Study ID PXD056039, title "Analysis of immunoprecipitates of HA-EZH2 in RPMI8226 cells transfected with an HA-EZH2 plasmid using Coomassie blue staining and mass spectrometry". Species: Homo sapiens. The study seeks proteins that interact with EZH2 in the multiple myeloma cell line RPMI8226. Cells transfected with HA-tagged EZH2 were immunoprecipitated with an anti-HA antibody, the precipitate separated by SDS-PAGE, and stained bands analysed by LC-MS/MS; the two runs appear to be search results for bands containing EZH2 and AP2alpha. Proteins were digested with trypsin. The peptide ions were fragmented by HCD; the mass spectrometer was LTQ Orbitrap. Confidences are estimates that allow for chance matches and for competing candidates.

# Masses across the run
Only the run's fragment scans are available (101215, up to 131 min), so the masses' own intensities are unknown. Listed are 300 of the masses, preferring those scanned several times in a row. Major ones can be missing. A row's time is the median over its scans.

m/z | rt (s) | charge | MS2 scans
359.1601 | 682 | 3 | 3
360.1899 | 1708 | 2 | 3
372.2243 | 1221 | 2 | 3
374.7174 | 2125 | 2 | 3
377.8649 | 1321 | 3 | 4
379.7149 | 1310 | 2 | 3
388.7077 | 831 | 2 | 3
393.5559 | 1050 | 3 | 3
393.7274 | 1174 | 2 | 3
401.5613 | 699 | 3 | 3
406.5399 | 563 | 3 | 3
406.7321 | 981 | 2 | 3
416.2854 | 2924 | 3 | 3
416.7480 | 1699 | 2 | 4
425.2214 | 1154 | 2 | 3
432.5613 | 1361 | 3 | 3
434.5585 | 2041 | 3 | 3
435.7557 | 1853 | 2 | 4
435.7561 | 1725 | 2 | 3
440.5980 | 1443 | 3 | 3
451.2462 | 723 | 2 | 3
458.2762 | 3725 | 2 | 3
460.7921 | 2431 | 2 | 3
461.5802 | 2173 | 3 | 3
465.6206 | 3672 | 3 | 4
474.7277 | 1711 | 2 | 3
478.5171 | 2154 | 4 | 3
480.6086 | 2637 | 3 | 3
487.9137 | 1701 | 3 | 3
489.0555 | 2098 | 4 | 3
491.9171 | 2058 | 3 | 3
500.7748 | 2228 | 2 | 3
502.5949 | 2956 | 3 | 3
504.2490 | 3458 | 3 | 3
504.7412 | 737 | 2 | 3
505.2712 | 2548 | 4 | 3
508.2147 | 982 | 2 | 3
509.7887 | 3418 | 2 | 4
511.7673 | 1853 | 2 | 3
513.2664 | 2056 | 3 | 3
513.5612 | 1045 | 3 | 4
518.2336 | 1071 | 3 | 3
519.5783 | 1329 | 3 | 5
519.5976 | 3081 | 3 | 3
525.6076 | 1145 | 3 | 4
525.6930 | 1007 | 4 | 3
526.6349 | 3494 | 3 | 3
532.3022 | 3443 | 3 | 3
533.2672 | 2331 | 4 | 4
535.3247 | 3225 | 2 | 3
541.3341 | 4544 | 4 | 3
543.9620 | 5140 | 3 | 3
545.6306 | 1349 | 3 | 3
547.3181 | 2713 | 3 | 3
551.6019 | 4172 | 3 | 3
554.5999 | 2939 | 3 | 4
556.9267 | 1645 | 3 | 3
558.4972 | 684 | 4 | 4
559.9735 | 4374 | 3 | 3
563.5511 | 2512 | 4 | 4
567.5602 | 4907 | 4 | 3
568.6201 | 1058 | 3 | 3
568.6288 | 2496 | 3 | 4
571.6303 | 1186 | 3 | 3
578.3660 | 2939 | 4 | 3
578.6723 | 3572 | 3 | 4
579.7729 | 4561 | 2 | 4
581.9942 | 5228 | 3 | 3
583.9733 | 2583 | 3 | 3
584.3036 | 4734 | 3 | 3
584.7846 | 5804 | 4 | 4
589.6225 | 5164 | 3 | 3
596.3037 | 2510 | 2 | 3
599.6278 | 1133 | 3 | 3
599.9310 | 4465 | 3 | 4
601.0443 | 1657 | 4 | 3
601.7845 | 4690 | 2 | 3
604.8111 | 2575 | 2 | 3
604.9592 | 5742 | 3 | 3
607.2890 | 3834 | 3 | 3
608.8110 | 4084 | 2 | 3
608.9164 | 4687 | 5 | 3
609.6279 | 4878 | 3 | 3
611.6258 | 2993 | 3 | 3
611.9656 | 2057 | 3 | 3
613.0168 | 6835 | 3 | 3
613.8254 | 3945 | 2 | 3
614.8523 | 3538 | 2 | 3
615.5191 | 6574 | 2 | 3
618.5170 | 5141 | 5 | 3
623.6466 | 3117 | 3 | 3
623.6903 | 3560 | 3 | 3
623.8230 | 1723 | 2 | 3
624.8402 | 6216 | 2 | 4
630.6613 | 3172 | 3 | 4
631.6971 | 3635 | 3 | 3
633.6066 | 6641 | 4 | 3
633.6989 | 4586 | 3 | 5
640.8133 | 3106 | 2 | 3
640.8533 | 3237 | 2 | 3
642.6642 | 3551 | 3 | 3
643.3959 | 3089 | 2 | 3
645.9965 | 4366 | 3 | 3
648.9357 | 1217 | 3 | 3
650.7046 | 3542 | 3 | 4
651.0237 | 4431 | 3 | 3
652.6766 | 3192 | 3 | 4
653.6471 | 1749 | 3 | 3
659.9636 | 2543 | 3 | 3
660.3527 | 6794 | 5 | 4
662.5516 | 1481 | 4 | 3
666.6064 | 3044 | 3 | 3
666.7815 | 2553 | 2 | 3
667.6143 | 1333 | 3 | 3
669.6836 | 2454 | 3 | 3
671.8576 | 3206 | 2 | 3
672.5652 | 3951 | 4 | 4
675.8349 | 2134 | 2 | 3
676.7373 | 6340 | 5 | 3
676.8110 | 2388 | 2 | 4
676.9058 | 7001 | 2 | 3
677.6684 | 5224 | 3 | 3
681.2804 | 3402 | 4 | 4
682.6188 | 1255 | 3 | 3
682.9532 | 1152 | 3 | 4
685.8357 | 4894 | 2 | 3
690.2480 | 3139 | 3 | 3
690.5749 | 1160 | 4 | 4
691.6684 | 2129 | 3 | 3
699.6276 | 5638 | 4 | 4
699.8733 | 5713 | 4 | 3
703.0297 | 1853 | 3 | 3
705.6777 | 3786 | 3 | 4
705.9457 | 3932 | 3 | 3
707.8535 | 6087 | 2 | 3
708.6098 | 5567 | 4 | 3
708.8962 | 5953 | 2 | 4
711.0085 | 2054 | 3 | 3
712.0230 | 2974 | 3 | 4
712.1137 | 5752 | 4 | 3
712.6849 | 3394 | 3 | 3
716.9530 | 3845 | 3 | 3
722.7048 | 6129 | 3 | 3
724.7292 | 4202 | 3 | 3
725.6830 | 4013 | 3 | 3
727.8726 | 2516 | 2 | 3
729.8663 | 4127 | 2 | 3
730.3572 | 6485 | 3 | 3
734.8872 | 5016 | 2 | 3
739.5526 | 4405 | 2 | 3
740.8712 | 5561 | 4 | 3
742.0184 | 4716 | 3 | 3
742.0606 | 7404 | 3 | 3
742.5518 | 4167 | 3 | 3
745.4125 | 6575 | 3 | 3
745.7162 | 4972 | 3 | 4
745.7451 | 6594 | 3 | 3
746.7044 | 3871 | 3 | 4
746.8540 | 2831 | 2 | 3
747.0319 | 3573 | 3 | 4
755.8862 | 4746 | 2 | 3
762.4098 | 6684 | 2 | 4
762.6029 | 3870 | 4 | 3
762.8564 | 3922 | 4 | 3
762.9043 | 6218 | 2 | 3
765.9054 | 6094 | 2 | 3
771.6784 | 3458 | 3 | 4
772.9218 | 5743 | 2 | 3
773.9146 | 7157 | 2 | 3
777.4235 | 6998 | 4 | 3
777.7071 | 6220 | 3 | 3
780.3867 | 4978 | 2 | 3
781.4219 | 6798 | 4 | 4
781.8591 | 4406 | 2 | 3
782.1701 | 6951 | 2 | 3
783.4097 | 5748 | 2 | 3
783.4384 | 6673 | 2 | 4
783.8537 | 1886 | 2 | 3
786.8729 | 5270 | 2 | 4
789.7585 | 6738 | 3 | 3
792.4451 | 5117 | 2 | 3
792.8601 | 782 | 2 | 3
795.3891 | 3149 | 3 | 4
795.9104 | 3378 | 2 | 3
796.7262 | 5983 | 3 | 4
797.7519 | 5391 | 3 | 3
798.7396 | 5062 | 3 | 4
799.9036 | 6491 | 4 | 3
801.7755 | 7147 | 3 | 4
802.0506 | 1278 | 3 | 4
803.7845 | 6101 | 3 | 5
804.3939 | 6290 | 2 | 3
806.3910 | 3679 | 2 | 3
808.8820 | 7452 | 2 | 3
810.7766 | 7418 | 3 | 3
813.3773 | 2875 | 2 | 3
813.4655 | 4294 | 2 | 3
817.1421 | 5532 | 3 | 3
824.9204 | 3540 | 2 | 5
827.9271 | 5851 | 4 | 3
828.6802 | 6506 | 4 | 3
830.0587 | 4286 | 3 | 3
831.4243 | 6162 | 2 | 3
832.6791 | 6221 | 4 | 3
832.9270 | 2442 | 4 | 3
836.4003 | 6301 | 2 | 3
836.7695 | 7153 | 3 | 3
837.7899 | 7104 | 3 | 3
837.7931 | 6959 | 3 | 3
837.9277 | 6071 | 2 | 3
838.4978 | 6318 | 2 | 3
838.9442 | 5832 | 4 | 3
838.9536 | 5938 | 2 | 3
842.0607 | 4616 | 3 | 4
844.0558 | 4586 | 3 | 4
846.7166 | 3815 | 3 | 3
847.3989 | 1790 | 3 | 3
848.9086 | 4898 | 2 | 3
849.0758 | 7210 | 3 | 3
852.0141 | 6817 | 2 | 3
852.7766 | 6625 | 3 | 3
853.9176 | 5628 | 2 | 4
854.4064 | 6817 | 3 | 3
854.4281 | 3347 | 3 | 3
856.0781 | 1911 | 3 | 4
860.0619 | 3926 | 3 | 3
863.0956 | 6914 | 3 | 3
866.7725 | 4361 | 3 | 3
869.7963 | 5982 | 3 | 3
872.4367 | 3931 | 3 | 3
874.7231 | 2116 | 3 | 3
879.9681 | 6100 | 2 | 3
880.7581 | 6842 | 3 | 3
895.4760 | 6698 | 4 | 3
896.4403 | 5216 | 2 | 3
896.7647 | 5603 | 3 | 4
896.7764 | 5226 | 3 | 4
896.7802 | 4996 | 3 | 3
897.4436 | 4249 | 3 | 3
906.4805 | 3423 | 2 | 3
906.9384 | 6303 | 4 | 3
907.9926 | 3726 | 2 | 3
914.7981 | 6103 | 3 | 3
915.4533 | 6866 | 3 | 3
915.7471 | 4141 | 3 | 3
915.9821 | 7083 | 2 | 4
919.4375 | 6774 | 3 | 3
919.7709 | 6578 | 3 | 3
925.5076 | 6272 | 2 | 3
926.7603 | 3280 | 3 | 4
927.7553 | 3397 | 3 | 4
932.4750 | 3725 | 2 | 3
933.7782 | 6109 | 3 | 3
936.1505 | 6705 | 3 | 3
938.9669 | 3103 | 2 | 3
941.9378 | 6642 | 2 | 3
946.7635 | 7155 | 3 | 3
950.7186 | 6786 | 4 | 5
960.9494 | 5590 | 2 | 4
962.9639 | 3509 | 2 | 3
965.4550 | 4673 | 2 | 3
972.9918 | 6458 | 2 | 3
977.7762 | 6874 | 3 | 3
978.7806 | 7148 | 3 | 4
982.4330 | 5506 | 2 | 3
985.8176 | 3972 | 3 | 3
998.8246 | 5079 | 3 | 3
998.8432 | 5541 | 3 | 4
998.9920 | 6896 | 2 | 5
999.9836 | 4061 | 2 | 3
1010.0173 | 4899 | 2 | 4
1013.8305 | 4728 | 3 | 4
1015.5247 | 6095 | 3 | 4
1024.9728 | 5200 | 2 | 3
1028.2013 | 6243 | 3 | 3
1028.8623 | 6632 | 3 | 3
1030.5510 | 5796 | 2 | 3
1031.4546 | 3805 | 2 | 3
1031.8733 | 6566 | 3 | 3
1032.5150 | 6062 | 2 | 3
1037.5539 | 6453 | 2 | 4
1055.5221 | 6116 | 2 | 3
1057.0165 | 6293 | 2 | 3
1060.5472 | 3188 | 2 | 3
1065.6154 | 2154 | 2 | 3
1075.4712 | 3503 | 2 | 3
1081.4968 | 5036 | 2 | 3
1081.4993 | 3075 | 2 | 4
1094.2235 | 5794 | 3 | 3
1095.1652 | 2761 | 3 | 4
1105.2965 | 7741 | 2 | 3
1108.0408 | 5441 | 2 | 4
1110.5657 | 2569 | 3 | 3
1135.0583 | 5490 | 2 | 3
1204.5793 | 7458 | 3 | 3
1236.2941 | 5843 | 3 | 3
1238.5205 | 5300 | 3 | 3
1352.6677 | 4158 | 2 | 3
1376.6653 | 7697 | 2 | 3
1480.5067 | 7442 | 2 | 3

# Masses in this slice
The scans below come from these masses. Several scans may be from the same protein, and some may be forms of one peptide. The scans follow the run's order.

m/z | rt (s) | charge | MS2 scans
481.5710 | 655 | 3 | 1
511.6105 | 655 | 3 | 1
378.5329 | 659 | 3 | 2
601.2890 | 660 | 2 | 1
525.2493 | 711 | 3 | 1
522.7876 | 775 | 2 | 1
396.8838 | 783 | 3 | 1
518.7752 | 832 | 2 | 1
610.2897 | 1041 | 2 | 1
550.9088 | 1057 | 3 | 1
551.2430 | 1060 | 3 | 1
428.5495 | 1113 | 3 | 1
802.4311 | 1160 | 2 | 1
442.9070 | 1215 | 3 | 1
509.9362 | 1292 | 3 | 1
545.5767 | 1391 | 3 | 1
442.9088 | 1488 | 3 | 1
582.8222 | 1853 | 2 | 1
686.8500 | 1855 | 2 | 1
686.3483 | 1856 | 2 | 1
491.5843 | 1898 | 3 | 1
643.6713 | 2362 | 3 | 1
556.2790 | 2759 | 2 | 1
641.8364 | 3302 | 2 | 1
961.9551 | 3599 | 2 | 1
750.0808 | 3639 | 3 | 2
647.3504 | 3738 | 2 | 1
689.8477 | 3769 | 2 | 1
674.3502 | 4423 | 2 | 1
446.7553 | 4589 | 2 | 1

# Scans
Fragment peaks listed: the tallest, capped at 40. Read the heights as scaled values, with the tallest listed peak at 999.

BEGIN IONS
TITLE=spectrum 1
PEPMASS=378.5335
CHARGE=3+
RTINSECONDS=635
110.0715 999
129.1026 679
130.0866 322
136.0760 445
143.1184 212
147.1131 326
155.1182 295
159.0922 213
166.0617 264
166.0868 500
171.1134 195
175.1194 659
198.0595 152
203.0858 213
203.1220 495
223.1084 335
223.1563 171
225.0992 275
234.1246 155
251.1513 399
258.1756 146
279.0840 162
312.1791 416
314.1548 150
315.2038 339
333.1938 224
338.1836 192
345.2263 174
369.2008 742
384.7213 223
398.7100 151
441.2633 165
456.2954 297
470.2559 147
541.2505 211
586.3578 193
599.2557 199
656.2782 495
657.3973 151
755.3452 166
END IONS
Peaks accounted for: 147.1131 y1 | 333.1938 y2 | 470.2559 y3 | 398.7100 y6²⁺ | 251.1513 b2 | 338.1836 b3 | 129.1026 y1-H2O | 130.0866 y1-NH3 | 223.1563 a2 | 110.0715 imm(H) | 159.0922 imm(W)
Candidate: LHSPQTHWK (99%)

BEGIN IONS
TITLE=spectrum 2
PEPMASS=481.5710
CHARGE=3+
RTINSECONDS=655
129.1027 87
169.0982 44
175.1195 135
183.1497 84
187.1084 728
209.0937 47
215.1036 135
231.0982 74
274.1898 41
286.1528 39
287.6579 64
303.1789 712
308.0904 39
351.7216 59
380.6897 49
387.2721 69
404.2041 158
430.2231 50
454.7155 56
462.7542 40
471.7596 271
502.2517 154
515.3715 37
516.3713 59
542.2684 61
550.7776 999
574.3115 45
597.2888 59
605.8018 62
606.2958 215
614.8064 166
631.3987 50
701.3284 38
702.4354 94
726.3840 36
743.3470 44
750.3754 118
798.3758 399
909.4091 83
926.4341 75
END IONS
Peaks accounted for: 175.1195 y1 | 303.1789 y2 | 574.3115 y4 | 287.6579 y4²⁺ | 380.6897 y6²⁺ | 430.2231 y7²⁺ | 502.2517 y9²⁺ | 550.7776 y10²⁺ | 614.8064 y11²⁺ | 215.1036 b2 | 286.1528 y2-NH3 | 743.3470 y6-NH3 | 542.2684 y10-NH3²⁺ | 605.8018 y11-H2O²⁺ | 606.2958 y11-NH3²⁺ | 187.1084 a2
Candidate: DVQPGSVADRDQR (99%)

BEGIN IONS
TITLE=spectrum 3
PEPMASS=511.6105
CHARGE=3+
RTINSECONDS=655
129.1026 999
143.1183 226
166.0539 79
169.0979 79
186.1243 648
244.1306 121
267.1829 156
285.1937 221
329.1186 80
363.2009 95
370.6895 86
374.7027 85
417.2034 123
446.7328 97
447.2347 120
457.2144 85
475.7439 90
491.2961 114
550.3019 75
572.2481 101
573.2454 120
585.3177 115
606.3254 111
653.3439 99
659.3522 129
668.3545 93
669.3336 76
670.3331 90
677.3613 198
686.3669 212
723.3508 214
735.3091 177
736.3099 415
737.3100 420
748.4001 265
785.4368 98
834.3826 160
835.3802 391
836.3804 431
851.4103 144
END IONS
Peaks accounted for: 363.2009 y3 | 491.2961 y4 | 606.3254 y5 | 677.3613 y6 | 748.4001 y7 | 374.7027 y7²⁺ | 653.3439 y12²⁺ | 585.3177 b5 | 686.3669 b6 | 785.4368 b7 | 659.3522 y6-H2O | 668.3545 b6-H2O | 669.3336 b6-NH3
Candidate: ARPPYTVAADKSTR (99%)

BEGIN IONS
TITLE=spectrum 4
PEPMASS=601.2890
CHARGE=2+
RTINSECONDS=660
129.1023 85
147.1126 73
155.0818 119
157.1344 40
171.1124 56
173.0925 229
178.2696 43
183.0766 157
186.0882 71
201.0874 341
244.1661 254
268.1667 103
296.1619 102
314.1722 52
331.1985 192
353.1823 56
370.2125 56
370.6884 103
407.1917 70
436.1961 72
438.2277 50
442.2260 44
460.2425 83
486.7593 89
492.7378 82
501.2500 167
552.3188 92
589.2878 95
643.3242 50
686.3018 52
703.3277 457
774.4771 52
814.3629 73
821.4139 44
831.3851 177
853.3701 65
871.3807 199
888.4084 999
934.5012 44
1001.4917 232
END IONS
Peaks accounted for: 147.1126 y1 | 244.1661 y2 | 331.1985 y3 | 460.2425 y4 | 589.2878 y5 | 703.3277 y6 | 831.3851 y7 | 888.4084 y8 | 1001.4917 y9 | 501.2500 y9²⁺ | 201.0874 b2 | 314.1722 b3 | 871.3807 b8 | 129.1023 y1-H2O | 442.2260 y4-H2O | 686.3018 y6-NH3 | 814.3629 y7-NH3 | 407.1917 y7-H2O²⁺ | 436.1961 y8-NH3²⁺ | 492.7378 y9-NH3²⁺ | 183.0766 b2-H2O | 296.1619 b3-H2O | 353.1823 b4-H2O | 853.3701 b8-H2O | 173.0925 a2 | 171.1124 internal LG | 186.0882 internal GQ | 370.2125 internal ALGQ
Candidate: EALGQNEESPK (99%)

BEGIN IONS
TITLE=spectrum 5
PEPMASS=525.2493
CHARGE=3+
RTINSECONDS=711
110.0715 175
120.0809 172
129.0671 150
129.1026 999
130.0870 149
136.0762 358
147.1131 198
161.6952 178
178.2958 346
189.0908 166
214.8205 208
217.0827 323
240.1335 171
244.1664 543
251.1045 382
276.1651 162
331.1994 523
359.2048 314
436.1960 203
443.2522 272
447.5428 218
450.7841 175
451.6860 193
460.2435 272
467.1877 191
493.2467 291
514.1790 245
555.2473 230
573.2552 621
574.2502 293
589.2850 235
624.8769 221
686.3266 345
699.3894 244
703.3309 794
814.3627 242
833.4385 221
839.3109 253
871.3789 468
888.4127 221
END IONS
Compared with scan 4, this peptide measures about 372.16 Da heavier. The peaks in common include scan 4's y1, y2, y3, y4, y5, y6 and y8. Moved by the same mass: scan 4's b2 to 573.2552 (b5 here).
Peaks accounted for: 147.1131 y1 | 244.1664 y2 | 331.1994 y3 | 460.2435 y4 | 589.2850 y5 | 703.3309 y6 | 888.4127 y8 | 573.2552 b5 | 129.1026 y1-H2O | 130.0870 y1-NH3 | 814.3627 y7-NH3 | 871.3789 y8-NH3 | 436.1960 y8-NH3²⁺ | 555.2473 b5-H2O | 217.0827 a2
Candidate: DEKEALGQNEESPK (99%)

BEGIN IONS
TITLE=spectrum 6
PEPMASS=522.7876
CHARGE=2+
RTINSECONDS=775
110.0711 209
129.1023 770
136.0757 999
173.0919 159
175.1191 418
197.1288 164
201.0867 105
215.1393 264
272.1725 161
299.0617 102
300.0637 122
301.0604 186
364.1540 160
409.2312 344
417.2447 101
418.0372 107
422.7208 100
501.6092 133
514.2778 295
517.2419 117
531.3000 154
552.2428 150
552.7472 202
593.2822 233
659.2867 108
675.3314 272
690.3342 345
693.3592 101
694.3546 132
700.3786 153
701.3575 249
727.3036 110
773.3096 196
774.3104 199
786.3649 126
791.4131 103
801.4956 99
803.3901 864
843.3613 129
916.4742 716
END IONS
Peaks accounted for: 175.1191 y1 | 417.2447 y3 | 675.3314 y5 | 803.3901 y6 | 916.4742 y7 | 786.3649 y6-NH3 | 514.2778 precursor-NH3²⁺
Candidate: KLQEELER (99%)

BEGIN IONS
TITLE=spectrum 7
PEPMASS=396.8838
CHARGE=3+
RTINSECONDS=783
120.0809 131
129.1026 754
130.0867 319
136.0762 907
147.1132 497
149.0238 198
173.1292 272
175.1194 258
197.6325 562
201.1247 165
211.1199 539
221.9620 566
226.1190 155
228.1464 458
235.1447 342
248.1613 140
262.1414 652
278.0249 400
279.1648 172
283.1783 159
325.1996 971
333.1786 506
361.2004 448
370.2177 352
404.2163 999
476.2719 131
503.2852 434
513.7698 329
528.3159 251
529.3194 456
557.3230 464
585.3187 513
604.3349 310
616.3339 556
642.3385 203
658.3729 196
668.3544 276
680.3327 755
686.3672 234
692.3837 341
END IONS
Relative to scan 3, the neutral mass is about 344.18 Da lighter. The peaks in common include scan 3's b5 and b6. Moved by the same mass: scan 3's y4 to 147.1132 (y1 here), y5 to 262.1414 (y2 here), y6 to 333.1786 (y3 here), y7 to 404.2163 (y4 here).
Peaks accounted for: 147.1132 y1 | 262.1414 y2 | 333.1786 y3 | 404.2163 y4 | 503.2852 y5 | 604.3349 y6 | 228.1464 b2 | 325.1996 b3 | 585.3187 b5 | 686.3672 b6 | 129.1026 y1-H2O | 130.0867 y1-NH3 | 211.1199 b2-NH3 | 668.3544 b6-H2O | 557.3230 a5 | 658.3729 a6 | 173.1292 internal TV-CO | 201.1247 internal TV | 136.0762 imm(Y)
Candidate: ARPPYTVAADK (99%)

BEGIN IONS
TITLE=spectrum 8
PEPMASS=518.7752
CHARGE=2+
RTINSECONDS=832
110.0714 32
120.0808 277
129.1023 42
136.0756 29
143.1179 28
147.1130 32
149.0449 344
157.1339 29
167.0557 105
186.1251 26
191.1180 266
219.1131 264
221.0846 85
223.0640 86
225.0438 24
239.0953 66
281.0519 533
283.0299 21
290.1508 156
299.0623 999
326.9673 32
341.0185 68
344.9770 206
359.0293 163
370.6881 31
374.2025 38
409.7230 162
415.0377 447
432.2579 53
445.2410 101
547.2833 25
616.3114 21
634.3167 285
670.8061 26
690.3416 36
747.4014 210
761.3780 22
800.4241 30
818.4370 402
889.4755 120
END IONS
Peaks accounted for: 147.1130 y1 | 432.2579 y3 | 547.2833 y4 | 634.3167 y5 | 747.4014 y6 | 374.2025 y6²⁺ | 818.4370 y7 | 409.7230 y7²⁺ | 889.4755 y8 | 445.2410 y8²⁺ | 219.1131 b2 | 290.1508 b3 | 129.1023 y1-H2O | 616.3114 y5-H2O | 800.4241 y7-H2O | 191.1180 a2 | 120.0808 imm(F)
Candidate: FAALSDREK (99%)

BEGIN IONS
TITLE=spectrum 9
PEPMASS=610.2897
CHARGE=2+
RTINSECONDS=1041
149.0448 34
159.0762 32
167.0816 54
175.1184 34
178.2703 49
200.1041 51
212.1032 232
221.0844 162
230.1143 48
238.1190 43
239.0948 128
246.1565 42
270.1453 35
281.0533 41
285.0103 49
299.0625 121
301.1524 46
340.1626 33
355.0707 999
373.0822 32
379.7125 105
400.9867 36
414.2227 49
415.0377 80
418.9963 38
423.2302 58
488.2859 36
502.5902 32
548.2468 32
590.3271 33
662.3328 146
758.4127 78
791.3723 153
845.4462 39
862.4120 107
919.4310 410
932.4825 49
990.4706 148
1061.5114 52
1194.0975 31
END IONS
Peaks accounted for: 175.1184 y1 | 246.1565 y2 | 488.2859 y4 | 662.3328 y5 | 791.3723 y6 | 862.4120 y7 | 919.4310 y8 | 990.4706 y9 | 1061.5114 y10 | 159.0762 b2 | 230.1143 b3 | 301.1524 b4 | 212.1032 b3-H2O | 340.1626 b5-H2O | 200.1041 internal AAG
Candidate: ASAAGAEC(+71.04)ELAR (90%)

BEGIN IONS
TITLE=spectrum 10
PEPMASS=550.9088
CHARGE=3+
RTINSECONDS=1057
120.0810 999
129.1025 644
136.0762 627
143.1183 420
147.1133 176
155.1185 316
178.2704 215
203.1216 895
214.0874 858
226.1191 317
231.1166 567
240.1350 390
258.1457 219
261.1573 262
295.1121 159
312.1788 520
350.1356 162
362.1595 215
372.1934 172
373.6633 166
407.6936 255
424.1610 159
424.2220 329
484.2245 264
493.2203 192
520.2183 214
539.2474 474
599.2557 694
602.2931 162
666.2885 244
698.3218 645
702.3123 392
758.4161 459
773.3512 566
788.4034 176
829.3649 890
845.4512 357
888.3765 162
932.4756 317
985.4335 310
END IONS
Peaks accounted for: 147.1133 y1 | 261.1573 y2 | 424.2220 y3 | 539.2474 y4 | 702.3123 y5 | 773.3512 y6 | 888.3765 y7 | 985.4335 y8 | 493.2203 y8²⁺ | 295.1121 b2 | 424.1610 b3 | 666.2885 b5 | 129.1025 y1-H2O | 602.2931 b5-CH4SO | 373.6633 b6-NH3²⁺ | 350.1356 internal DAY | 120.0810 imm(F) | 136.0762 imm(Y)
Candidate: FM(+15.99)EKNPDAYDYNK (99%)

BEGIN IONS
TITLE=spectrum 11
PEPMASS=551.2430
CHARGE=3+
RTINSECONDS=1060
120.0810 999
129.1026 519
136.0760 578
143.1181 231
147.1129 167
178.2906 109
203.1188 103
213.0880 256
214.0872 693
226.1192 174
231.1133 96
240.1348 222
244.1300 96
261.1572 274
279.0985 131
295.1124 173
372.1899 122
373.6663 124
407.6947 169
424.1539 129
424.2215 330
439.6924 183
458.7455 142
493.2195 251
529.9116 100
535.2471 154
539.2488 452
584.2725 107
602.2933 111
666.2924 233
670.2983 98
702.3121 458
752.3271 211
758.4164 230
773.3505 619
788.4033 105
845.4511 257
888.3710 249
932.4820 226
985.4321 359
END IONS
Peaks accounted for: 147.1129 y1 | 261.1572 y2 | 424.2215 y3 | 539.2488 y4 | 702.3121 y5 | 773.3505 y6 | 888.3710 y7 | 985.4321 y8 | 493.2195 y8²⁺ | 752.3271 y12²⁺ | 295.1124 b2 | 424.1539 b3 | 666.2924 b5 | 439.6924 b7²⁺ | 129.1026 y1-H2O | 244.1300 y2-NH3 | 670.2983 y11-NH3²⁺ | 231.1133 b2-CH4SO | 602.2933 b5-CH4SO | 373.6663 b6-NH3²⁺ | 213.0880 internal PD | 279.0985 internal YD | 372.1899 internal EKN | 120.0810 imm(F) | 136.0760 imm(Y)
Candidate: FM(+15.99)EKNPDAYDYNK isolated at M+1 (99%)

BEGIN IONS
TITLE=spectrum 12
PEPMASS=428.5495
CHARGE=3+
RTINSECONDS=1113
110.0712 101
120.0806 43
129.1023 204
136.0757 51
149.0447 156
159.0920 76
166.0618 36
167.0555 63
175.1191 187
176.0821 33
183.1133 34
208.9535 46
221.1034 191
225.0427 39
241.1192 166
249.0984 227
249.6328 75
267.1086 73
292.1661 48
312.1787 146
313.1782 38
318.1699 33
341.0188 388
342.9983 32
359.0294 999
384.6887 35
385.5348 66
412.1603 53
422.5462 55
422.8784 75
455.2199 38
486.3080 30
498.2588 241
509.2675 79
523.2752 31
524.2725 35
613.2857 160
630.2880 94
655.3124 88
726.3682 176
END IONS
Peaks accounted for: 175.1191 y1 | 312.1787 y2 | 498.2588 y3 | 249.6328 y3²⁺ | 613.2857 y4 | 726.3682 y5 | 509.2675 y7²⁺ | 385.5348 y8³⁺ | 267.1086 b2 | 241.1192 y3-NH3²⁺ | 249.0984 b2-H2O | 412.1603 b3-H2O | 384.6887 b6-H2O²⁺ | 422.5462 precursor-H2O³⁺ | 292.1661 internal YK | 110.0712 imm(H) | 136.0757 imm(Y) | 159.0920 imm(W) | 422.8784 precursor-H2O³⁺ isotope
Candidate: EHYKLDWHR (99%)

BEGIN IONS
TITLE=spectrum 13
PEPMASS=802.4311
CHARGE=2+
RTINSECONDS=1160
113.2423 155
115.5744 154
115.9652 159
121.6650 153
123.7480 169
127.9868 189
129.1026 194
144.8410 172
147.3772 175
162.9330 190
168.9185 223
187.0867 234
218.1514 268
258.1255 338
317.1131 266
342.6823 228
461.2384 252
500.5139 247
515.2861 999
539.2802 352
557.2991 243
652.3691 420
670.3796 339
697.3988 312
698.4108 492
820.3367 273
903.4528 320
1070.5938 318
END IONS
Peaks accounted for: none made
Candidate: unidentified

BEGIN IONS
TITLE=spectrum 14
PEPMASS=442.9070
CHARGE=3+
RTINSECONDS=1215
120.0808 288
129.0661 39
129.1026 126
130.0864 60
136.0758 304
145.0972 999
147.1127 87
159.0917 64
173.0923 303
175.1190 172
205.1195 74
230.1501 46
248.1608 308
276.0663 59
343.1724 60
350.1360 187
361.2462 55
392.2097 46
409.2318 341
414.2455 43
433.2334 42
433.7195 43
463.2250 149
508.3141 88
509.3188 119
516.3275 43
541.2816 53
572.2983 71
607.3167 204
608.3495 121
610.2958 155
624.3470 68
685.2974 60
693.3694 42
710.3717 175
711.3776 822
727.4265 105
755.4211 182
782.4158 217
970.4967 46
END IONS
Peaks accounted for: 175.1190 y1 | 409.2318 y3 | 205.1195 y3²⁺ | 572.2983 y4 | 970.4967 y8 | 607.3167 y10²⁺ | 608.3495 b6 | 755.4211 b7 | 392.2097 y3-NH3 | 727.4265 a7 | 120.0808 imm(F) | 136.0758 imm(Y)
Candidate: LSRPPGFYPHR (99%)

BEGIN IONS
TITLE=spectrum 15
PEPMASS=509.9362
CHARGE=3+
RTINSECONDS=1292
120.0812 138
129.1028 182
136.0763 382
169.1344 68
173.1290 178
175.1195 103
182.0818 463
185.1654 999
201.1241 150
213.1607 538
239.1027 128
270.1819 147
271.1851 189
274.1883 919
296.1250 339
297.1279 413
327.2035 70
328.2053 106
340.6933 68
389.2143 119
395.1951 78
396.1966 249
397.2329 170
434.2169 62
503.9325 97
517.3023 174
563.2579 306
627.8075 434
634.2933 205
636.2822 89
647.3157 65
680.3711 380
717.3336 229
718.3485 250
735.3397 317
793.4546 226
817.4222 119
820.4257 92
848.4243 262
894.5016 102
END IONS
Peaks accounted for: 175.1195 y1 | 274.1883 y2 | 389.2143 y3 | 517.3023 y4 | 680.3711 y5 | 340.6933 y5²⁺ | 793.4546 y6 | 397.2329 y6²⁺ | 894.5016 y7 | 434.2169 b3 | 563.2579 b4 | 634.2933 b5 | 735.3397 b6 | 848.4243 b7 | 627.8075 b10²⁺ | 717.3336 b6-H2O | 820.4257 a7 | 503.9325 precursor-H2O³⁺ | 136.0763 imm(Y)
Candidate: RYNEATLYKDVR (99%)

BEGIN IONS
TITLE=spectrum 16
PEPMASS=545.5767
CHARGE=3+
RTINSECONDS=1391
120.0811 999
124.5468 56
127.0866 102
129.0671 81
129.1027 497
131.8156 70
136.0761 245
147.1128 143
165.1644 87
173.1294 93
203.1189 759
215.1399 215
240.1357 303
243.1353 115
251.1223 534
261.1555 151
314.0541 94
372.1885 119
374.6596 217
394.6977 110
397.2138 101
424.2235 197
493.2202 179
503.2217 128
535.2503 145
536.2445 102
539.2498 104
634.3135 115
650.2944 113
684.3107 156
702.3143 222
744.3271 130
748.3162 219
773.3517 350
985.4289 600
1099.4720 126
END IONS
Against scan 10, this peptide measures about 16.00 Da lighter. Recurring here: that scan's y1, y2, y3, y4, y5, y6, y8 and y8²⁺. Moved by the same mass: that scan's b5 to 650.2944.
Peaks accounted for: 147.1128 y1 | 261.1555 y2 | 424.2235 y3 | 539.2498 y4 | 702.3143 y5 | 773.3517 y6 | 985.4289 y8 | 493.2202 y8²⁺ | 1099.4720 y9 | 744.3271 y12²⁺ | 536.2445 b4 | 650.2944 b5 | 129.1027 y1-H2O | 684.3107 y5-H2O | 251.1223 a2 | 372.1885 internal EKN | 120.0811 imm(F) | 136.0761 imm(Y)
Candidate: FMEKNPDAYDYNK (99%)

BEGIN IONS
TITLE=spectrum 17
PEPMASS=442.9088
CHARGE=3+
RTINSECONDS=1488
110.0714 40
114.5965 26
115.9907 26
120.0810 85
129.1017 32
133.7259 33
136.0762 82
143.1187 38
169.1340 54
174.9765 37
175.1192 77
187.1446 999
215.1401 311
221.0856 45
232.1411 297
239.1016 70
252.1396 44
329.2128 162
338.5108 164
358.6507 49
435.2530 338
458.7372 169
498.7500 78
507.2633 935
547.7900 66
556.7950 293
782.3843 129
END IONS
Peaks accounted for: 175.1192 y1 | 232.1411 y2 | 252.1396 y4²⁺ | 458.7372 y9²⁺ | 507.2633 y10²⁺ | 338.5108 y10³⁺ | 556.7950 y11²⁺ | 215.1401 b2 | 498.7500 y10-NH3²⁺ | 547.7900 y11-H2O²⁺ | 187.1446 a2
Candidate: TIVPGGLADRDGR (99%)

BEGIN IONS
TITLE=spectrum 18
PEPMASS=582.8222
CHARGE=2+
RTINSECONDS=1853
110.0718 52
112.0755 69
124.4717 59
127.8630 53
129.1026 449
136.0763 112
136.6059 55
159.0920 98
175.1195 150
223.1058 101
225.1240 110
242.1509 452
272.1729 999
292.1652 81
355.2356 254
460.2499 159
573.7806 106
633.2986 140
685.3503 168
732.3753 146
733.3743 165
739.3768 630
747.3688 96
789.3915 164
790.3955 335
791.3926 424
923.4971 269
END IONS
Peaks accounted for: 175.1195 y1 | 272.1729 y2 | 739.3768 y7 | 923.4971 y9 | 242.1509 b2 | 355.2356 b3 | 225.1240 b2-NH3
Candidate: LQLAPSPADPR (99%)

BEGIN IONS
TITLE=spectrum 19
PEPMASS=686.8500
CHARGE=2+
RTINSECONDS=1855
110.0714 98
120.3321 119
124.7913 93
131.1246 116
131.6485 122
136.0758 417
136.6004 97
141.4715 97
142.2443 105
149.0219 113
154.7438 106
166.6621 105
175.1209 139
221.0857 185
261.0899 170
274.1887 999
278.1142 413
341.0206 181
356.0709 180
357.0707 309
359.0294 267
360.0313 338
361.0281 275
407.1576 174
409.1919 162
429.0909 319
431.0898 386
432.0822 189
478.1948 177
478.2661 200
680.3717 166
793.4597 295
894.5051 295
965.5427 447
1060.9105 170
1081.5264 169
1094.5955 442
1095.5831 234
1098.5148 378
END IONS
Peaks accounted for: 175.1209 y1 | 274.1887 y2 | 680.3717 y5 | 793.4597 y6 | 894.5051 y7 | 965.5427 y8 | 1094.5955 y9 | 278.1142 b2 | 407.1576 b3 | 478.1948 b4 | 1098.5148 b9 | 261.0899 b2-NH3 | 136.0758 imm(Y)
Candidate: YNEATLYKDVR isolated at M+1 (99%)

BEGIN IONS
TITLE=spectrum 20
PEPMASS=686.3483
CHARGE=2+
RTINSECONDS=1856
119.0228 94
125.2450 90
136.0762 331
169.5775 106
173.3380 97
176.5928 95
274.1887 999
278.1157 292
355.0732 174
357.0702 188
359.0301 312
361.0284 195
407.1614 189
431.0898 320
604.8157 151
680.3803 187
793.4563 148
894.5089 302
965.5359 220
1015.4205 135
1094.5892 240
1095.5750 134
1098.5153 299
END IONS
Relative to scan 15, this peptide measures about 156.10 Da lighter. The peaks in common include scan 15's y2, y5, y6 and y7. Moved by the same mass: scan 15's b3 to 278.1157 (b2 here), b4 to 407.1614 (b3 here).
Peaks accounted for: 274.1887 y2 | 680.3803 y5 | 793.4563 y6 | 894.5089 y7 | 965.5359 y8 | 1094.5892 y9 | 604.8157 y10²⁺ | 278.1157 b2 | 407.1614 b3 | 1098.5153 b9 | 136.0762 imm(Y)
Candidate: YNEATLYKDVR (99%)

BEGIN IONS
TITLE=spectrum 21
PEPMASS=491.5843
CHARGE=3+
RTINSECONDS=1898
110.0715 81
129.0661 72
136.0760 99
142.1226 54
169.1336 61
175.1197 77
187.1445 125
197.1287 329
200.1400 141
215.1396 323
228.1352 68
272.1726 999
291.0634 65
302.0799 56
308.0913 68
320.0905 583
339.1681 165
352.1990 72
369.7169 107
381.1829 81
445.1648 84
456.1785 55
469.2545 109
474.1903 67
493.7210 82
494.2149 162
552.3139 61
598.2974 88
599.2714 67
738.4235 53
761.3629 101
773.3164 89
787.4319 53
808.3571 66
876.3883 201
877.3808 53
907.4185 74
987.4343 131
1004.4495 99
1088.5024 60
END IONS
Peaks accounted for: 175.1197 y1 | 272.1726 y2 | 808.3571 y6 | 907.4185 y7 | 215.1396 b2 | 197.1287 b2-H2O | 187.1445 a2 | 352.1990 internal TLH | 110.0715 imm(H) | 136.0760 imm(Y)
Candidate: LTTLHVYEEDPR (90%)

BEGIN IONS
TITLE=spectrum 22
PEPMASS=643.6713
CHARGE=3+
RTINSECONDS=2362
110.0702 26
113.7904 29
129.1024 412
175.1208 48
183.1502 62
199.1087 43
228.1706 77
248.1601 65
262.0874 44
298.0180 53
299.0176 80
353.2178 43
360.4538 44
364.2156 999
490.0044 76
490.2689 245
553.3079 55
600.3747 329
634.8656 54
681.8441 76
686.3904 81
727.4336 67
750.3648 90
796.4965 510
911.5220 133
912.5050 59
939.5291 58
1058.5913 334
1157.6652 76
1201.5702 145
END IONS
Peaks accounted for: 175.1208 y1 | 727.4336 y6 | 364.2156 y6²⁺ | 681.8441 y11²⁺ | 750.3648 y12²⁺ | 1201.5702 b10 | 110.0702 imm(H)
Candidate: LTTLHVYEEDPREAVR isolated at M+1 (65%)

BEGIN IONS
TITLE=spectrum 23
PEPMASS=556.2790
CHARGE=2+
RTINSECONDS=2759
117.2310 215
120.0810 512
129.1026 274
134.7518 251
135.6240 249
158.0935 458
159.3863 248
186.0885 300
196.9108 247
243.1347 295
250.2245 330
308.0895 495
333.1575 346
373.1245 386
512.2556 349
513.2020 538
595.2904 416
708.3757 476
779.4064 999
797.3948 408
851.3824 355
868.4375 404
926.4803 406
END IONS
Peaks accounted for: 595.2904 y4 | 708.3757 y5 | 779.4064 y6 | 926.4803 y7 | 186.0885 b2 | 333.1575 b3 | 158.0935 a2 | 120.0810 imm(F)
Candidate: NAFALYEQR (99%)

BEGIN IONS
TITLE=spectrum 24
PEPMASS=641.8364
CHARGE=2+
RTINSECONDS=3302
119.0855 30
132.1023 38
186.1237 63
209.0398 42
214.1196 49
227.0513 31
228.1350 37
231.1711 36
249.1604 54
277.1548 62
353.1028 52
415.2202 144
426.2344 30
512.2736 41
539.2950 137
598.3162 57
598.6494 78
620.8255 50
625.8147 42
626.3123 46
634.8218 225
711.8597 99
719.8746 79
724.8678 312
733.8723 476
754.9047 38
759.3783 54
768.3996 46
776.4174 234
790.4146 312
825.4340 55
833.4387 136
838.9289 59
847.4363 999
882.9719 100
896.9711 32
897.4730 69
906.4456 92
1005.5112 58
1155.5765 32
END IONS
Peaks accounted for: 759.3783 y8 | 906.4456 y9 | 1005.5112 y10 | 277.1548 b2 | 249.1604 a2
Candidate: IYVFGGVNEAGR isolated at M+1 (65%)

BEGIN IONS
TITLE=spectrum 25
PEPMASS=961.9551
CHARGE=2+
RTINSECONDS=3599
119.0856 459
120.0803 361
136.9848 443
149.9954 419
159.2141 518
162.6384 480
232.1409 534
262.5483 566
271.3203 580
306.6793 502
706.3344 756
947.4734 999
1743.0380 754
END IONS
Peaks accounted for: 232.1409 y2 | 706.3344 y6 | 947.4734 y8 | 120.0803 imm(F)
Candidate: LGNEDFNSVIQQM(+15.99)AQGR (60%)

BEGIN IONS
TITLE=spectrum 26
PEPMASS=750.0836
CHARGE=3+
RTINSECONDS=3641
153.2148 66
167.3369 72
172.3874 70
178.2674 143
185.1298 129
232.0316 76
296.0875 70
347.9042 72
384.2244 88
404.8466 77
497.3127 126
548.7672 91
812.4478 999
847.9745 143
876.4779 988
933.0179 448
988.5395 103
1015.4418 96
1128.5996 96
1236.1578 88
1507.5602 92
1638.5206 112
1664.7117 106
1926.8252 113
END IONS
Peaks accounted for: 1128.5996 y10 | 812.4478 y15²⁺ | 847.9745 y16²⁺ | 876.4779 y17²⁺ | 933.0179 y18²⁺ | 185.1298 b2 | 384.2244 b4 | 497.3127 b5 | 988.5395 y19-NH3²⁺
Candidate: LAAQLGAPTSPIPDSAIVNTRR (90%)

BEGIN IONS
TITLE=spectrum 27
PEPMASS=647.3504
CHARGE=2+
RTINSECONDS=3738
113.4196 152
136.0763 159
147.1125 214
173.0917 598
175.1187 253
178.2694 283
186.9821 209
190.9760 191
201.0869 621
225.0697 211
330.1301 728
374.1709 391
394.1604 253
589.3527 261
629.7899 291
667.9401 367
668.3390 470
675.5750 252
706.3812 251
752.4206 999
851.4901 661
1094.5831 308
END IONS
Peaks accounted for: 147.1125 y1 | 589.3527 y5 | 752.4206 y6 | 851.4901 y7 | 201.0869 b2 | 330.1301 b3 | 173.0917 a2 | 394.1604 internal YET | 136.0763 imm(Y)
Candidate: AEELVYETVIK (99%)

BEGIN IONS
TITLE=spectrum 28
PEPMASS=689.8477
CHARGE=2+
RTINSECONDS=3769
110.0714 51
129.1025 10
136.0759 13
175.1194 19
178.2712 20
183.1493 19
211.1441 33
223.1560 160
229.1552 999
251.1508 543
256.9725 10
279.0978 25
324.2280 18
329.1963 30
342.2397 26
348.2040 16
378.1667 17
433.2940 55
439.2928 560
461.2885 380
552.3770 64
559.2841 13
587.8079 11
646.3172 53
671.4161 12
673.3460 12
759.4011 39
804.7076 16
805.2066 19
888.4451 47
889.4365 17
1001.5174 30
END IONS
Peaks accounted for: 175.1194 y1 | 329.1963 y3 | 559.2841 y5 | 646.3172 y6 | 759.4011 y7 | 888.4451 y8 | 279.0978 b2 | 378.1667 b3 | 136.0759 imm(Y)
Candidate: YDVLELSTEPGR (90%)

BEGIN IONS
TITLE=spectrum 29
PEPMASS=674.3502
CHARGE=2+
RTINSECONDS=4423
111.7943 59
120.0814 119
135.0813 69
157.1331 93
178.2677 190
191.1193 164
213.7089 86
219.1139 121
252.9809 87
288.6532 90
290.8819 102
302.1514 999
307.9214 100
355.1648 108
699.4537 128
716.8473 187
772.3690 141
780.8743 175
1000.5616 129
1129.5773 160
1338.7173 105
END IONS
Peaks accounted for: 699.4537 y6 | 1000.5616 y9 | 1129.5773 y10 | 219.1139 b2 | 191.1193 a2 | 120.0814 imm(F)
Candidate: AFEDDAIQLVAR (70%)

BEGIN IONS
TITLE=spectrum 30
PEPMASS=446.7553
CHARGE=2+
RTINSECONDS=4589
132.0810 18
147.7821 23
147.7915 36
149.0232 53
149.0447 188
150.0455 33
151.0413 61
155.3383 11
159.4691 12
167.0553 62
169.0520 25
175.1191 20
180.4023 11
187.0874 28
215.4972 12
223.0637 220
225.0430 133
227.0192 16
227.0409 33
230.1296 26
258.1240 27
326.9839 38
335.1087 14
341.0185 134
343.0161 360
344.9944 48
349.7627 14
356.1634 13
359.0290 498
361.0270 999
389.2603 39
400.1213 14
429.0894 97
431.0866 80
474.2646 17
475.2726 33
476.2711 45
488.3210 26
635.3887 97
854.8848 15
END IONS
Peaks accounted for: 175.1191 y1 | 488.3210 y4 | 635.3887 y5 | 258.1240 b2 | 230.1296 a2
Candidate: AWFVLTR (90%)

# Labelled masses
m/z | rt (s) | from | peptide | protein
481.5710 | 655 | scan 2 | DVQPGSVADRDQR | PATJ
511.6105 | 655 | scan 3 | ARPPYTVAADKSTR | ANKZF1
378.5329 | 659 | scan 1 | LHSPQTHWK | ANKZF1
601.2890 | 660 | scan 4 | EALGQNEESPK | ANKZF1
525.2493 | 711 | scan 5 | DEKEALGQNEESPK | ANKZF1
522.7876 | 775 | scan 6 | KLQEELER | UNK
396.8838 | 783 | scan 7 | ARPPYTVAADK | ANKZF1
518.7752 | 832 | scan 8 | FAALSDREK | ANKZF1
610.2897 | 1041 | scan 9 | ASAAGAEC(+71.04)ELAR | UNK
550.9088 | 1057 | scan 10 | FM(+15.99)EKNPDAYDYNK | ANKZF1
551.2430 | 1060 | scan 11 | FM(+15.99)EKNPDAYDYNK isolated at M+1 | ANKZF1
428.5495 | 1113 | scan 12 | EHYKLDWHR | ANKZF1
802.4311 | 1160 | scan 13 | unknown | -
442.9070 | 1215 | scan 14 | LSRPPGFYPHR | ANKZF1
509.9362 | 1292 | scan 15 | RYNEATLYKDVR | ANKZF1
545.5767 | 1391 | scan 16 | FMEKNPDAYDYNK | ANKZF1
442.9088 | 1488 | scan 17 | TIVPGGLADRDGR | PATJ
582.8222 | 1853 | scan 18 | LQLAPSPADPR | ANKZF1
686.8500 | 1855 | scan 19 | YNEATLYKDVR isolated at M+1 | ANKZF1
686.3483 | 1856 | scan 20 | YNEATLYKDVR | ANKZF1
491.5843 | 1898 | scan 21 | LTTLHVYEEDPR | ANKZF1
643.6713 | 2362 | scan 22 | LTTLHVYEEDPREAVR isolated at M+1 (uncertain) | ANKZF1, if the peptide is right
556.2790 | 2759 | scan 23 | NAFALYEQR | PLEKHH3
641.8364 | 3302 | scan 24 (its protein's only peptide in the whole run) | IYVFGGVNEAGR isolated at M+1 (uncertain) | KLHL29, if the peptide is right (rests on one peptide)
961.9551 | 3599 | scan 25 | LGNEDFNSVIQQM(+15.99)AQGR (uncertain) | PATJ, if the peptide is right
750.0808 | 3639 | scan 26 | LAAQLGAPTSPIPDSAIVNTRR | ANKZF1
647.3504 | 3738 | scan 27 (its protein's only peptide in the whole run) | AEELVYETVIK | KLHL29 (rests on one peptide)
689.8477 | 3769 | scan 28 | YDVLELSTEPGR | PLEKHH3
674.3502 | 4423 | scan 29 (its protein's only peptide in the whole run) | AFEDDAIQLVAR (uncertain) | ORC1, if the peptide is right (rests on one peptide)
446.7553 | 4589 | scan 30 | AWFVLTR | PLEKHH3

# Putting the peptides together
- Scans 1, 3, 4, 5, 7, 8, 10, 11, 12, 14, 15, 16, 18, 19, 20, 21 and 26: 14 peptides of tRNA endonuclease ANKZF1 (ANKZF1, Q9H8Y5). These scans cover residues 89-97, 154-164, 265-276, 343-354, 359-367, 387-400, 512-522, 568-581, 587-599, 649-657 and 666-687 of its 726 residues. Scan 22 may belong here too.
- Scans 2 and 17: 2 peptides of InaD-like protein (PATJ, Q8NI35). These scans cover residues 166-178 and 274-286 of its 1801 residues. Scan 25 may belong here too.
- Scans 6 and 9: 2 peptides of RING finger protein unkempt homolog (UNK, Q9C0B0). These scans cover residues 689-700 and 712-719 of its 810 residues.
- Scans 23, 28 and 30: 3 peptides of Pleckstrin homology domain-containing family H member 3 (PLEKHH3, Q7Z736). These scans cover residues 120-126, 444-452 and 664-675 of its 793 residues.